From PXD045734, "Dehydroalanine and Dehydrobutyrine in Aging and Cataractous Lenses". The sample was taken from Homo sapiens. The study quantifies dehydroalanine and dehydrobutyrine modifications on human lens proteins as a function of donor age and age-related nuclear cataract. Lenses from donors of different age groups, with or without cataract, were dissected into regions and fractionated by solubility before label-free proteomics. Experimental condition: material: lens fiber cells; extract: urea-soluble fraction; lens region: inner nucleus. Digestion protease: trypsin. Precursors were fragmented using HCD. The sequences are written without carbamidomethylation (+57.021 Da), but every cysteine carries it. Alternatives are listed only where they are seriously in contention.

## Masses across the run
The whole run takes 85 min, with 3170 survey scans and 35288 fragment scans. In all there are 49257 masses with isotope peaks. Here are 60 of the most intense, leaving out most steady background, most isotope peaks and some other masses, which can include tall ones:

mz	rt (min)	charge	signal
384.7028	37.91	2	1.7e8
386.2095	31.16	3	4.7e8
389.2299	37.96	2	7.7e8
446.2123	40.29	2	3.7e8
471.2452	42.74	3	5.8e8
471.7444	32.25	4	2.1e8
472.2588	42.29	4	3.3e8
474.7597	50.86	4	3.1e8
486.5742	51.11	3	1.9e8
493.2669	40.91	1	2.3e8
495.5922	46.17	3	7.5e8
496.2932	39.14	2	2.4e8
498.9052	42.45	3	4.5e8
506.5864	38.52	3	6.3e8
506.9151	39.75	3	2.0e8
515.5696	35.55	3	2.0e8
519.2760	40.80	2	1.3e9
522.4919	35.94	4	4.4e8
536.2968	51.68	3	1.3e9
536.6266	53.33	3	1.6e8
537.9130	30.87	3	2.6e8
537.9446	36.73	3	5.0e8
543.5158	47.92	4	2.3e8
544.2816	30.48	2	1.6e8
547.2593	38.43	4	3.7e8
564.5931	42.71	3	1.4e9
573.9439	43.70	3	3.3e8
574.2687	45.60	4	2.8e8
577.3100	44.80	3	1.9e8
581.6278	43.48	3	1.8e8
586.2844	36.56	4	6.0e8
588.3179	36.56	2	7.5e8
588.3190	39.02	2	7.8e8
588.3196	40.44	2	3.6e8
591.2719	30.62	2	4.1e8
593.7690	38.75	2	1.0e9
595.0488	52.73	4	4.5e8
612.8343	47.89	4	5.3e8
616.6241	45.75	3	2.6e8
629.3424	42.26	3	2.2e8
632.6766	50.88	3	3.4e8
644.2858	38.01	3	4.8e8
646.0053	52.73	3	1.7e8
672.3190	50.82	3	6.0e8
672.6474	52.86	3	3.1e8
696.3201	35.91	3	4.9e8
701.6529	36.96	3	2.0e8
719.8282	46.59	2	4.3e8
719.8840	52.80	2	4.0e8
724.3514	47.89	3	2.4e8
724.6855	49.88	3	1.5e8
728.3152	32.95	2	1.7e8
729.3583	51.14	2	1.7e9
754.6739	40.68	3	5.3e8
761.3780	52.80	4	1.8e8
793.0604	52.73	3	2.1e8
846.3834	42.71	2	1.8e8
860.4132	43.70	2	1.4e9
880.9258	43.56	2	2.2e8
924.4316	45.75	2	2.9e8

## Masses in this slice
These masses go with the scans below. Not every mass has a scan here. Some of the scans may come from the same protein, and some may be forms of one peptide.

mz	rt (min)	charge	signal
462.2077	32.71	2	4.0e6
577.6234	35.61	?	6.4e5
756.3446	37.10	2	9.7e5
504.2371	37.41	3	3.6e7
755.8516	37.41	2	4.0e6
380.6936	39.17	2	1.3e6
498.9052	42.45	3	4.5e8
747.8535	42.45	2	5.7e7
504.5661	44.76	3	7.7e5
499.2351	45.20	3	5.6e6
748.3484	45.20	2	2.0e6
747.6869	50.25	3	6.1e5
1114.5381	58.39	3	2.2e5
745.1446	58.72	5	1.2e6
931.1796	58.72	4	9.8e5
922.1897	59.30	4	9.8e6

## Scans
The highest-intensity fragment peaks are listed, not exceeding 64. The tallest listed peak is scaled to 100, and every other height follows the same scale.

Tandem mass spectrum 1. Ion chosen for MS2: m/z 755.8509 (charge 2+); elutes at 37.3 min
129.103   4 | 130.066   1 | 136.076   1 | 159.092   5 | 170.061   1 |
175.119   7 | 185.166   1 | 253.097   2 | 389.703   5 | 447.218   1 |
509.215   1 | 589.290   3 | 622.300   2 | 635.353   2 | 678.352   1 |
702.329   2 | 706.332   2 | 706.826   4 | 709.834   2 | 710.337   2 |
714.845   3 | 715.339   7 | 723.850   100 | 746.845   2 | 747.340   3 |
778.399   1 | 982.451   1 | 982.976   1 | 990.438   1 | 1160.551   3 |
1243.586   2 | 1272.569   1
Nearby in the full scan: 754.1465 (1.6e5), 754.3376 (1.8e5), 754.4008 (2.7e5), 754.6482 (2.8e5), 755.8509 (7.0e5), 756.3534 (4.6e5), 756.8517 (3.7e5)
Fragment assignments: y1 +R = 175.119 | y4 +SSC = 509.215 | y5 +L = 622.300 | y6 +R = 778.399 | y6++ = 389.703 | y7++ +D = 447.218 | y10++ +GLN = 589.290 | y8-NH3 = 990.438 | y10-NH3 = 1160.551 | parent-CH4SO++ = 723.850 | parent-H2O++ = 746.845 | parent-NH3++ = 747.340 | imm W = 159.092
What it could be:
1. WM[Oxidation]GLNDRLSSCR (fair, 75%)

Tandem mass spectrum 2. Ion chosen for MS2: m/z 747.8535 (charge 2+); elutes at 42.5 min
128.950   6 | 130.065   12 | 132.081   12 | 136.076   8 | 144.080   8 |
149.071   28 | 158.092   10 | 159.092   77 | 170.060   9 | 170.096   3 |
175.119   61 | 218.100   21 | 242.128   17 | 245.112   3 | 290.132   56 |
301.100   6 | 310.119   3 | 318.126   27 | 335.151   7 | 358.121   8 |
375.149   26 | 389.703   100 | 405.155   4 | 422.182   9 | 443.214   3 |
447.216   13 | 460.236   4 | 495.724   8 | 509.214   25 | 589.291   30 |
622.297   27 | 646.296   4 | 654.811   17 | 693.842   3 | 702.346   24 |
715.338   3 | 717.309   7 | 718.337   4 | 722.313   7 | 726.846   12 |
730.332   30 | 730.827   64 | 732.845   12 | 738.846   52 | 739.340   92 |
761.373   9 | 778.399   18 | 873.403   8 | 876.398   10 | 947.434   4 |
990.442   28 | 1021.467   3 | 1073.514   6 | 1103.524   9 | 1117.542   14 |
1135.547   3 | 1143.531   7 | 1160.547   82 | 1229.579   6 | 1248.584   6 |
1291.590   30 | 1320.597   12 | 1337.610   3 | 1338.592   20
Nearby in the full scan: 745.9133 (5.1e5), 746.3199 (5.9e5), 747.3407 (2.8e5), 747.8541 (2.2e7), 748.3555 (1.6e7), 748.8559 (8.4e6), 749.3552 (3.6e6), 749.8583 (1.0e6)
Fragment assignments: y1 +R = 175.119 | y2 +C = 335.151 | y3 +S = 422.182 | y4 +S = 509.214 | y5 +L = 622.297 | y6 +R = 778.399 | y6++ = 389.703 | y7++ +D = 447.216 | y10++ +GLN = 589.291 | y11++ +M = 654.811 | b2 +WM = 318.126 | b3 +G = 375.149 | b6 +LND = 717.309 | b7 +R = 873.403 | b9 +LS = 1073.514 | b10 +S = 1160.547 | y1-NH3 = 158.092 | y3-NH3 = 405.155 | y6-NH3 = 761.373 | y7-NH3 = 876.398 | y8-NH3 = 990.442 | y8-NH3++ = 495.724 | y9-NH3 = 1103.524 | y11-NH3 = 1291.590 | y11-NH3++ = 646.296 | b10-NH3 = 1143.531 | a2 = 290.132 | parent-H2O++ = 738.846 | parent-NH3++ = 739.340 | imm W = 159.092
What it could be:
1. WMGLNDRLSSCR (firm, 99%)

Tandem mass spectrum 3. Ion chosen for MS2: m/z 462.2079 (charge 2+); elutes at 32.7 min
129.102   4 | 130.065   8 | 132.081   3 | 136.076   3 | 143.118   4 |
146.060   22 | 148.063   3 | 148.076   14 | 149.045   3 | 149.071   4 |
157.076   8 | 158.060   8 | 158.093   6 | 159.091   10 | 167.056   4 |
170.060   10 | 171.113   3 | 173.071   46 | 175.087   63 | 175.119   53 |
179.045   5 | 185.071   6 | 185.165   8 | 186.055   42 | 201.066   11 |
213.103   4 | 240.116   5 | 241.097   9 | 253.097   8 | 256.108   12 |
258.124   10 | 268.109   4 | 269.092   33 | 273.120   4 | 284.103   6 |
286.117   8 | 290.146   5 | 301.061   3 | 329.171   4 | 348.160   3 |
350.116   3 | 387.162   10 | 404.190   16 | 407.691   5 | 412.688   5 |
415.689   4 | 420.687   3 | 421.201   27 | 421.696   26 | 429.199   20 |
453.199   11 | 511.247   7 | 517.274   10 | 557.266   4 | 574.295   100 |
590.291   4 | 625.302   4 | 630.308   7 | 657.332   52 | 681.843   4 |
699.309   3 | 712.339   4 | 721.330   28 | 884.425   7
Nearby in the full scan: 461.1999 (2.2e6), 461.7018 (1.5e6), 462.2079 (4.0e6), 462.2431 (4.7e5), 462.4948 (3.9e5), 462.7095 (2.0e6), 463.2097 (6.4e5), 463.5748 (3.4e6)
Fragment assignments: y1 +R = 175.119 | y2 +D = 290.146 | y3 +N = 404.190 | y4 +L = 517.274 | y5 +G = 574.295 | b2 +W[Dioxidation]M = 350.116 | y1-NH3 = 158.093 | y2-NH3 = 273.120 | y3-NH3 = 387.162 | y5-NH3 = 557.266 | parent-H2O++ = 453.199 | imm W = 159.091
What it could be:
1. W[Dioxidation]MGLNDR (tentative, 60%)
2. WM[Dioxidation]GLNDR (speculative, 30%)
Localization is not certain.

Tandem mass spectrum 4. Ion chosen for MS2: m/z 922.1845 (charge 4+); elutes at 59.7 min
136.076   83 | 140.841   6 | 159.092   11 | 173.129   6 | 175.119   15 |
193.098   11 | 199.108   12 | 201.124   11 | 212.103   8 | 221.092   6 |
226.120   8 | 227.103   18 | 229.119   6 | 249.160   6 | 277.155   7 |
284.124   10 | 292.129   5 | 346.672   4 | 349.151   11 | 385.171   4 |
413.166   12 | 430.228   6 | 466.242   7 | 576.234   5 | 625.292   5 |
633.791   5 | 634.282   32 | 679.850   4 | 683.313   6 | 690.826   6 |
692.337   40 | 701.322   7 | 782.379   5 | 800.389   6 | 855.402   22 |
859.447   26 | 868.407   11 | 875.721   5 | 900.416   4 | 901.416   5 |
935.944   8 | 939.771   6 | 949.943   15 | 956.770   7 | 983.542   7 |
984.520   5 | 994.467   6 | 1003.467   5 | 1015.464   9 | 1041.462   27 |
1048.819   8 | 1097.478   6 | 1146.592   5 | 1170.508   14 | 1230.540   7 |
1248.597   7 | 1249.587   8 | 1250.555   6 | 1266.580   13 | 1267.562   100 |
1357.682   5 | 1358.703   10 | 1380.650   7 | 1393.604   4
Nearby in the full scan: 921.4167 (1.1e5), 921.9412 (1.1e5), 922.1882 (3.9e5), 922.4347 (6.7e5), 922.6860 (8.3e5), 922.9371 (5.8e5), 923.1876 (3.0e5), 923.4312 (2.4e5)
Fragment assignments: y1 +R = 175.119 | y3 +YQ = 466.242 | y5 +PE = 692.337 | y5++ = 346.672 | y6 +Y = 855.402 | y8 +GE = 1041.462 | y9 +Q[Deamidated] = 1170.508 | y10 +P = 1267.562 | y10++ = 634.282 | y11 +L = 1380.650 | y11++ = 690.826 | b2 +VE = 229.119 | b7 = 701.322 | b8 +V = 800.389 | b11 +YER = 1248.597 | b16++ = 868.407 | b17++ +Y = 949.943 | b18++ +M = 1015.464 | b7-H2O = 683.313 | b8-H2O = 782.379 | b22-H2O++ = 1249.587 | a2 = 201.124 | int GY-CO = 193.098 | int PQ[Deamidated]-CO = 199.108 | int GY = 221.092 | int PQ[Deamidated] = 227.103 | int YI-CO = 249.160 | int YI = 277.155 | int PQ[Deamidated]G = 284.124 | int YQ = 292.129 | int PQ[Deamidated]GE = 413.166 | int PQ[Deamidated]GEY = 576.234 | imm Y = 136.076 | imm W = 159.092
What it could be:
1. VEGGTWAVYERPN[Deamidated]FAGYMYILPQ[Deamidated]GEYPEYQR (fair, 75%)
2. VEGGTWAVYER[Deamidated]PNFAGYMYILPQ[Deamidated]GEYPEYQR (speculative, 5%)
Localization is not certain.

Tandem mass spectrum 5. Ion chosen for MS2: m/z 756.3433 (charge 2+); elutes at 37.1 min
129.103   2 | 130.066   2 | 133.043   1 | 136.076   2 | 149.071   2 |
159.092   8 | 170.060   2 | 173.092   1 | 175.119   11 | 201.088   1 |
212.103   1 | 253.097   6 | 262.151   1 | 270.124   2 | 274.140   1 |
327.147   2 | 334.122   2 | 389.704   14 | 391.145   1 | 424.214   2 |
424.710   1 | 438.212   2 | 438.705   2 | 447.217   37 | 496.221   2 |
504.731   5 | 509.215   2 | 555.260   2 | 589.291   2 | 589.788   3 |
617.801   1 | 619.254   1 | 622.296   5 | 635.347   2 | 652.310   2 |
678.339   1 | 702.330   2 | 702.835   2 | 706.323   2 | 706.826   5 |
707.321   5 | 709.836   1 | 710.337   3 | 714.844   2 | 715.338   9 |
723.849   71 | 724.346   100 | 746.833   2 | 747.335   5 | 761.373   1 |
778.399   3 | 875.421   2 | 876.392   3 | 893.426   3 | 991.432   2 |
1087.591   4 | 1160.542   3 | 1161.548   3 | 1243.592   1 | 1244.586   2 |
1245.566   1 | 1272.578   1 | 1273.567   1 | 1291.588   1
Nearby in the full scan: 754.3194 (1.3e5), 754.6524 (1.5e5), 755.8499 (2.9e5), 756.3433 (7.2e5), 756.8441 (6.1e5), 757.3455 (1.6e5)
Relative to scan 2, the neutral mass is about 16.98 Da heavier. Shared peaks include that scan's y1, y4, y5, y6, y6++ and y7++.
Fragment assignments: y1 +R = 175.119 | y4 +SSC = 509.215 | y5 +L = 622.296 | y6 +R = 778.399 | y6++ = 389.704 | y7 +D = 893.426 | y7++ = 447.217 | y8++ +N[Deamidated] = 504.731 | y10++ +GL = 589.788 | b2 +WM[Oxidation] = 334.122 | b3 +G = 391.145 | b5 +LN[Deamidated] = 619.254 | y6-NH3 = 761.373 | y7-H2O = 875.421 | y7-NH3 = 876.392 | y7-H2O++ = 438.212 | y7-NH3++ = 438.705 | y8-NH3 = 991.432 | y8-NH3++ = 496.221 | y10-H2O = 1160.542 | b2-CH4SO = 270.124 | b3-CH4SO = 327.147 | b5-CH4SO = 555.260 | b11-CH4SO = 1273.567 | parent-CH4SO++ = 724.346 | parent-H2O++ = 747.335 | imm C(cam) = 133.043 | imm W = 159.092 | y10-H2O 13C = 1161.548
What it could be:
1. WM[Oxidation]GLN[Deamidated]DRLSSCR (good, 95%)
2. W[Oxidation]MGLN[Deamidated]DRLSSCR (speculative, 5%)
Localization is not certain.

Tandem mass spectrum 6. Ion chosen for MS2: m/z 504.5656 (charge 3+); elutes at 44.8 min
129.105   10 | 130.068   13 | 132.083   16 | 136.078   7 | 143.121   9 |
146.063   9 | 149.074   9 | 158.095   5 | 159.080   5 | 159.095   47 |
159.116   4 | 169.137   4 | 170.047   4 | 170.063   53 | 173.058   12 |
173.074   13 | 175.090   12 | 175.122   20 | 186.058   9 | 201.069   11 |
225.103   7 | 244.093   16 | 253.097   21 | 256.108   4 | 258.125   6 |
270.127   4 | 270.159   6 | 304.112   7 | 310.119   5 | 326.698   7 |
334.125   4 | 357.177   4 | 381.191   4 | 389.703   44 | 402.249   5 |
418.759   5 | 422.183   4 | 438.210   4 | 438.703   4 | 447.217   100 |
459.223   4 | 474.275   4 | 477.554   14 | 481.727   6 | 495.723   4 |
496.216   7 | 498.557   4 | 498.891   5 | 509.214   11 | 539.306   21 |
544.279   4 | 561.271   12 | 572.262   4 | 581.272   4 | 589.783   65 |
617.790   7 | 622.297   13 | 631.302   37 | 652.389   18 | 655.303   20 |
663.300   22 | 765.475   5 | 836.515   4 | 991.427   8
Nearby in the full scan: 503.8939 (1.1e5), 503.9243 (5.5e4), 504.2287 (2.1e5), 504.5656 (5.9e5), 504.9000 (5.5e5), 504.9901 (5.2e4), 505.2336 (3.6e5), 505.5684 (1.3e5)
Same neutral mass as scan 5, in a different charge state, but 8 min later. The peaks in common include scan 5's b2, y4, y5, y6++, y7++ and y10++.
Fragment assignments: y3 +SCR = 422.183 | y4 +S = 509.214 | y5 +L = 622.297 | y6++ +R = 389.703 | y7++ +D = 447.217 | y9++ +LN[Deamidated] = 561.271 | y10++ +G = 589.783 | y11++ +M[Oxidation] = 663.300 | b2 +WM[Oxidation] = 334.125 | y6-NH3++ = 381.191 | y7-H2O++ = 438.210 | y7-NH3++ = 438.703 | y8-NH3 = 991.427 | y8-H2O++ = 495.723 | y8-NH3++ = 496.216 | y10-NH3++ = 581.272 | y11-CH4SO++ = 631.302 | parent-H2O+++ = 498.557 | parent-NH3+++ = 498.891
What it could be:
1. WM[Oxidation]GLN[Deamidated]DRLSSCR (fair, 80%)
2. W[Oxidation]MGLN[Deamidated]DRLSSCR (speculative, 15%)
Localization is not certain.

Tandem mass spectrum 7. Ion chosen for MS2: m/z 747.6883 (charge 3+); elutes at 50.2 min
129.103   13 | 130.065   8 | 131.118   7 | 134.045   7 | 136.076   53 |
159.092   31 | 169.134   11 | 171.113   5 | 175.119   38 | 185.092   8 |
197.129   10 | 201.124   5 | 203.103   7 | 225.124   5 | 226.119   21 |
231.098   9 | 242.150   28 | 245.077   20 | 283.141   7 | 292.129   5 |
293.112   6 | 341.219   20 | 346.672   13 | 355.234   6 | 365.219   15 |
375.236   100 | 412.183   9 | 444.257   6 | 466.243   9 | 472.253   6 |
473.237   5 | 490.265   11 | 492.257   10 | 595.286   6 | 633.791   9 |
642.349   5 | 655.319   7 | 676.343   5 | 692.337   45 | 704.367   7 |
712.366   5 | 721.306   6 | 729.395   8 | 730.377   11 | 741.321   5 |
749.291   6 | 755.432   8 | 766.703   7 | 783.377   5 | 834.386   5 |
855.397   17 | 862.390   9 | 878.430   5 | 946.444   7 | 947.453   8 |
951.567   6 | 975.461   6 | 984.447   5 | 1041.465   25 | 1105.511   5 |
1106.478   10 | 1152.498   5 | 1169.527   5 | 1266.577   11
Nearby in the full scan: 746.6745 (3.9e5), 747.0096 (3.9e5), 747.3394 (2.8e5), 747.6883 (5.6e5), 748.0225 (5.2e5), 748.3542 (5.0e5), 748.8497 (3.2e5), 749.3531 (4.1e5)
Fragment assignments: y1 +R = 175.119 | y3 +YQ = 466.243 | y4 +E = 595.286 | y5 +P = 692.337 | y5++ = 346.672 | y6 +Y = 855.397 | y7 +E = 984.447 | y8 +G = 1041.465 | y9 +Q = 1169.527 | y10 +P = 1266.577 | y10++ = 633.791 | b6 = 749.291 | b7 +I = 862.390 | b8 +L = 975.461 | y9-NH3 = 1152.498 | a6 = 721.306 | a7 = 834.386 | int PQG = 283.141 | int AGY = 292.129 | int PQGE = 412.183 | imm Y = 136.076
What it could be:
1. FAGYM[Oxidation]YILPQGEYPEYQR (firm, 99%)

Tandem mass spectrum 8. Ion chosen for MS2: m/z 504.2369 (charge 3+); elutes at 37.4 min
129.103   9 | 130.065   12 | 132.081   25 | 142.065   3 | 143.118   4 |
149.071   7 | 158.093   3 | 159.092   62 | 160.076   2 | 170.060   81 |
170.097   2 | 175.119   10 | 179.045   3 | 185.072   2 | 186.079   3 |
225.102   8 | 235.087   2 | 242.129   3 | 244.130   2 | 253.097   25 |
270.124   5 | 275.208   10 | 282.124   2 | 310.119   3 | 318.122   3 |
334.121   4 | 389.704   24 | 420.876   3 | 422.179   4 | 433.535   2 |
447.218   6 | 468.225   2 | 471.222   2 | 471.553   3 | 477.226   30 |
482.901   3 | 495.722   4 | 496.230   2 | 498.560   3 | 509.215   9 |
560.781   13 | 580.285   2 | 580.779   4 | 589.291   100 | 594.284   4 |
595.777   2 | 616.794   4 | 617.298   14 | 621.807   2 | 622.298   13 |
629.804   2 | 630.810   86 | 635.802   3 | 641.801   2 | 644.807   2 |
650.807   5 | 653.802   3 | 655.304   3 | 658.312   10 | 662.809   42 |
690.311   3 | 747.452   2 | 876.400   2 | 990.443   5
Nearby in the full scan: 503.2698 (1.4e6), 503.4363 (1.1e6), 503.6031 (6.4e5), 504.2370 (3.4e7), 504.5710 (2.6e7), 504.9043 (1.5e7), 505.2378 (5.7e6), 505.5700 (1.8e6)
Relative to scan 5, this peptide measures about 0.98 Da lighter. Shared peaks include scan 5's b2, y1, y4, y5, y6++ and y7++. Shifted by that mass, divided by the ion's charge: scan 5's y10++ to 589.291.
Fragment assignments: y1 +R = 175.119 | y3 +SC = 422.179 | y4 +S = 509.215 | y5 +L = 622.298 | y6++ +R = 389.704 | y7++ +D = 447.218 | y9++ +LN = 560.781 | y10++ +G = 589.291 | y11++ +M[Oxidation] = 662.809 | b2 +WM[Oxidation] = 334.121 | y1-NH3 = 158.093 | y2-NH3 = 318.122 | y7-NH3 = 876.400 | y8-NH3 = 990.443 | y8-NH3++ = 495.722 | y10-H2O++ = 580.285 | y10-NH3++ = 580.779 | y11-CH4SO++ = 630.810 | y11-H2O++ = 653.802 | b2-CH4SO = 270.124 | parent-CH4SO+++ = 482.901 | parent-NH3+++ = 498.560 | imm W = 159.092
What it could be:
1. WM[Oxidation]GLNDRLSSCR (firm, 99%)

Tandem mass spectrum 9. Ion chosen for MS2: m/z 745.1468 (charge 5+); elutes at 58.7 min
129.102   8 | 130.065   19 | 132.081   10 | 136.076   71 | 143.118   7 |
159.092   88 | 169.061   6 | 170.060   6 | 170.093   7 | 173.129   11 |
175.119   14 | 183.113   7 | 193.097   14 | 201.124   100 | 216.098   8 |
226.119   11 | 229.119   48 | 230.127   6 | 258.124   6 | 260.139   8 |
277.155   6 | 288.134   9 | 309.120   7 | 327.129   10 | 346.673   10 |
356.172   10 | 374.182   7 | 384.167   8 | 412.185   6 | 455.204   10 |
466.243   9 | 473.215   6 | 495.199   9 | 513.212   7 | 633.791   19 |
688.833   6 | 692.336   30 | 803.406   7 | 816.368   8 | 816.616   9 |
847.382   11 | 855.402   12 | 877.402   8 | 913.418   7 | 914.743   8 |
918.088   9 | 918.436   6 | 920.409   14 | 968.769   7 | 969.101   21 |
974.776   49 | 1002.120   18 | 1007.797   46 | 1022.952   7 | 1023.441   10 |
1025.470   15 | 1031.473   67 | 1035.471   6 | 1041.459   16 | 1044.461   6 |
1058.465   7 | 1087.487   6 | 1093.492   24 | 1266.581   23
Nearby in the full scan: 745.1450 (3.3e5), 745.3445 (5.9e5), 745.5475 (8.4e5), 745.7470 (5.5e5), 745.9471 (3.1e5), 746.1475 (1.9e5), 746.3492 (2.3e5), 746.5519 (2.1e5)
Fragment assignments: none made
What it could be: unidentified

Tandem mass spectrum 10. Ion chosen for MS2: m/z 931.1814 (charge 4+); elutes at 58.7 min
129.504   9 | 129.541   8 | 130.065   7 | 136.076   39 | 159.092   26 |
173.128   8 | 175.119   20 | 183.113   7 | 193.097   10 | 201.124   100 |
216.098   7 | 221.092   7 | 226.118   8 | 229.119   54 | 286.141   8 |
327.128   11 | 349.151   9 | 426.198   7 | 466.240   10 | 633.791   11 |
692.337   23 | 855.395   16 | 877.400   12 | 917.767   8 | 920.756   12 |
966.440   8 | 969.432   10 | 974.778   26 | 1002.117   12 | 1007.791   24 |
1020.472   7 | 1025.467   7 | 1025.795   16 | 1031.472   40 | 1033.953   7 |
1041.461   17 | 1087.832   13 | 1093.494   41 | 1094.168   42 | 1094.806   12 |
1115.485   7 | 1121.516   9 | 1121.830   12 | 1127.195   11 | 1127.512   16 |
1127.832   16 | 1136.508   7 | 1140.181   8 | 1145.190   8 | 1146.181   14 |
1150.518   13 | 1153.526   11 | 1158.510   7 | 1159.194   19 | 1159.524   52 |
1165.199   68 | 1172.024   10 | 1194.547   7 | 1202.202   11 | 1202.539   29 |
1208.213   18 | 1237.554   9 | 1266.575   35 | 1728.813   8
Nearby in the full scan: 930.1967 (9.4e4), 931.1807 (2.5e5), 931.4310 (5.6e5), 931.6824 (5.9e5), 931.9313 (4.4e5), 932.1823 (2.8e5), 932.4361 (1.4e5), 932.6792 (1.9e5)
Fragment assignments: none made
What it could be: none found

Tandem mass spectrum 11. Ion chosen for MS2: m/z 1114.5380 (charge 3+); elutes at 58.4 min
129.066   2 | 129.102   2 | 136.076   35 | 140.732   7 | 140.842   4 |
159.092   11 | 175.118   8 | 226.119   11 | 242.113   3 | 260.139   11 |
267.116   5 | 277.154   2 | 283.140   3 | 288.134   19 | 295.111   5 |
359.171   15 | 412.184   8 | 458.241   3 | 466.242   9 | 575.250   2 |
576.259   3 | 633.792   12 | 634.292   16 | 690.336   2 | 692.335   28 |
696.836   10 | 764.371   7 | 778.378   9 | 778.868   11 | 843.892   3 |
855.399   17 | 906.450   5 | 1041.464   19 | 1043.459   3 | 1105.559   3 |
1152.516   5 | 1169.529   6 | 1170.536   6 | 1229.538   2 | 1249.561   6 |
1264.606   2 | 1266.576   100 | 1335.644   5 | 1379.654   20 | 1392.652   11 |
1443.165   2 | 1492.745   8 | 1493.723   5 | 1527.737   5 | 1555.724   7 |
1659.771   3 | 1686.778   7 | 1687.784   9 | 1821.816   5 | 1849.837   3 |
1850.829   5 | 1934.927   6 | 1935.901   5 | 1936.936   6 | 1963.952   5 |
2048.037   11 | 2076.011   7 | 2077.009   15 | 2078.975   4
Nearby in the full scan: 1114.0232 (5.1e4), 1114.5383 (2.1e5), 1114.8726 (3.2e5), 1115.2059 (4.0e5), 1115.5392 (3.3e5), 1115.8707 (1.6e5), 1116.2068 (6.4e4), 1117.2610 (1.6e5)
Relative to scan 7, the neutral mass is about 1100.55 Da heavier. Recurring here: that scan's y1, y3, y5, y6, y8, y9, y10 and y10++. Moved by the same mass: scan 7's b6 to 1849.837 (b15 here), b8 to 2076.011 (b17 here).
Fragment assignments: y1 +R = 175.118 | y3 +YQ = 466.242 | y5 +PE = 692.335 | y6 +Y = 855.399 | y8 +GE = 1041.464 | y9 +Q = 1169.529 | y10 +P = 1266.576 | y10++ = 633.792 | y11 +L = 1379.654 | y11++ = 690.336 | y12 +I = 1492.745 | y25++ = 1527.737 | b2 +TW = 288.134 | b3 +A = 359.171 | b4 +V = 458.241 | b7 +YER = 906.450 | b10 +PNF = 1264.606 | b11 +A = 1335.644 | b12 +G = 1392.652 | b12++ = 696.836 | b13 +Y = 1555.724 | b13++ = 778.378 | b14 +M = 1686.778 | b14++ = 843.892 | b15 +Y = 1849.837 | b17 +IL = 2076.011 | y9-H2O++ = 576.259 | y10-NH3 = 1249.561 | a2 = 260.139 | int AG = 129.066 | int PQ = 226.119 | int YM-CO = 267.116 | int YI = 277.154 | int PQG = 283.140 | int YM = 295.111 | int PQGE = 412.184 | int PQGEY = 575.250 | imm Y = 136.076 | imm W = 159.092 | y10++ 13C = 634.292 | y9 13C = 1170.536 | b14 13C = 1687.784 | b15 13C = 1850.829 | b17 13C = 2077.009
What it could be:
1. TWAVYERPNFAGYMYILPQGEYPEYQR (firm, 99%)

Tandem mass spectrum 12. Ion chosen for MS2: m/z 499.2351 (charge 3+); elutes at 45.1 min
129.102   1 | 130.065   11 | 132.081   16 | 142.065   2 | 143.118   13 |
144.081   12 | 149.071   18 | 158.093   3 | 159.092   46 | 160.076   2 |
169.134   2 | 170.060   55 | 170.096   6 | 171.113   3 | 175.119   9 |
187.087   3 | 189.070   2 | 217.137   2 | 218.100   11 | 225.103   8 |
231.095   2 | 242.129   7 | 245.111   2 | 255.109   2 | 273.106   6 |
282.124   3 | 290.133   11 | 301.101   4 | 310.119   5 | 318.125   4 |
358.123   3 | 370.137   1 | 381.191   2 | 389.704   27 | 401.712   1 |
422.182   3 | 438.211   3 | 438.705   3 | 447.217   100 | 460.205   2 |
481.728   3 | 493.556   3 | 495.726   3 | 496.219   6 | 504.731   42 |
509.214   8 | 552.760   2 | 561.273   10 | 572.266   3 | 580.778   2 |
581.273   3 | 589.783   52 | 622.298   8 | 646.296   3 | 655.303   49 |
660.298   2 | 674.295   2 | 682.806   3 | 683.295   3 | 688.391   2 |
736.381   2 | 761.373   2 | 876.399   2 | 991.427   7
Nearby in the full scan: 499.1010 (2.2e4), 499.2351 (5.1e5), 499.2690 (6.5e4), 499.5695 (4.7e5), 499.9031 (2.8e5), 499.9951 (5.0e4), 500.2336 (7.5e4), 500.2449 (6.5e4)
Relative to scan 2, this peptide measures about 0.99 Da heavier. Shared peaks include that scan's b2, y1, y3, y4, y5, y6++ and y7++. Shifted by that mass, divided by the ion's charge: that scan's y10++ to 589.783, y11++ to 655.303.
Fragment assignments: y1 +R = 175.119 | y3 +SC = 422.182 | y4 +S = 509.214 | y4++ = 255.109 | y5 +L = 622.298 | y6++ +R = 389.704 | y7++ +D = 447.217 | y8++ +N[Deamidated] = 504.731 | y9++ +L = 561.273 | y10++ +G = 589.783 | y11++ +M = 655.303 | b2 +WM = 318.125 | b10++ = 581.273 | y1-NH3 = 158.093 | y6-NH3 = 761.373 | y6-NH3++ = 381.191 | y7-NH3 = 876.399 | y7-H2O++ = 438.211 | y7-NH3++ = 438.705 | y8-NH3 = 991.427 | y8-H2O++ = 495.726 | y8-NH3++ = 496.219 | y9-NH3++ = 552.760 | y10-H2O++ = 580.778 | y11-H2O++ = 646.296 | b10-H2O++ = 572.266 | a2 = 290.133 | parent-NH3+++ = 493.556 | int GL-CO = 143.118 | int GL = 171.113 | int MG = 189.070 | imm W = 159.092
What it could be:
1. WMGLN[Deamidated]DRLSSCR (firm, 99%)

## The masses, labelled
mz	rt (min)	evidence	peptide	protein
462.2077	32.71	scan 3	W[Dioxidation]MGLNDR (site uncertain)	CRYGS
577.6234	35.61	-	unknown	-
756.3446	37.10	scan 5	WM[Oxidation]GLN[Deamidated]DRLSSCR (site uncertain)	CRYGS
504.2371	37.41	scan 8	WM[Oxidation]GLNDRLSSCR	CRYGS
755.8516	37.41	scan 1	WM[Oxidation]GLNDRLSSCR (uncertain)	CRYGS, if the peptide is right
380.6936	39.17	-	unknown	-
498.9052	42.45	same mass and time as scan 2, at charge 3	WMGLNDRLSSCR	CRYGS
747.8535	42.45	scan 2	WMGLNDRLSSCR	CRYGS
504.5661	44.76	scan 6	WM[Oxidation]GLN[Deamidated]DRLSSCR (site uncertain)	CRYGS
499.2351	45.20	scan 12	WMGLN[Deamidated]DRLSSCR	CRYGS
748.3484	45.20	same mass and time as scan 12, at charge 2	WMGLN[Deamidated]DRLSSCR	CRYGS
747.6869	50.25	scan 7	FAGYM[Oxidation]YILPQGEYPEYQR	CRYGS
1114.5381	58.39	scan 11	TWAVYERPNFAGYMYILPQGEYPEYQR	CRYGS
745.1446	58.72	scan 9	unknown	-
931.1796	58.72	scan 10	unknown	-
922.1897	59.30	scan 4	VEGGTWAVYERPN[Deamidated]FAGYMYILPQ[Deamidated]GEYPEYQR (site uncertain)	CRYGS

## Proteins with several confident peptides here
- Scans 2, 3, 4, 5, 6, 7, 8, 11 and 12: 5 peptides of Gamma-crystallin S (CRYGS, P22914). These scans cover residues 42-84 of its 178 residues. Scan 1 may belong here too.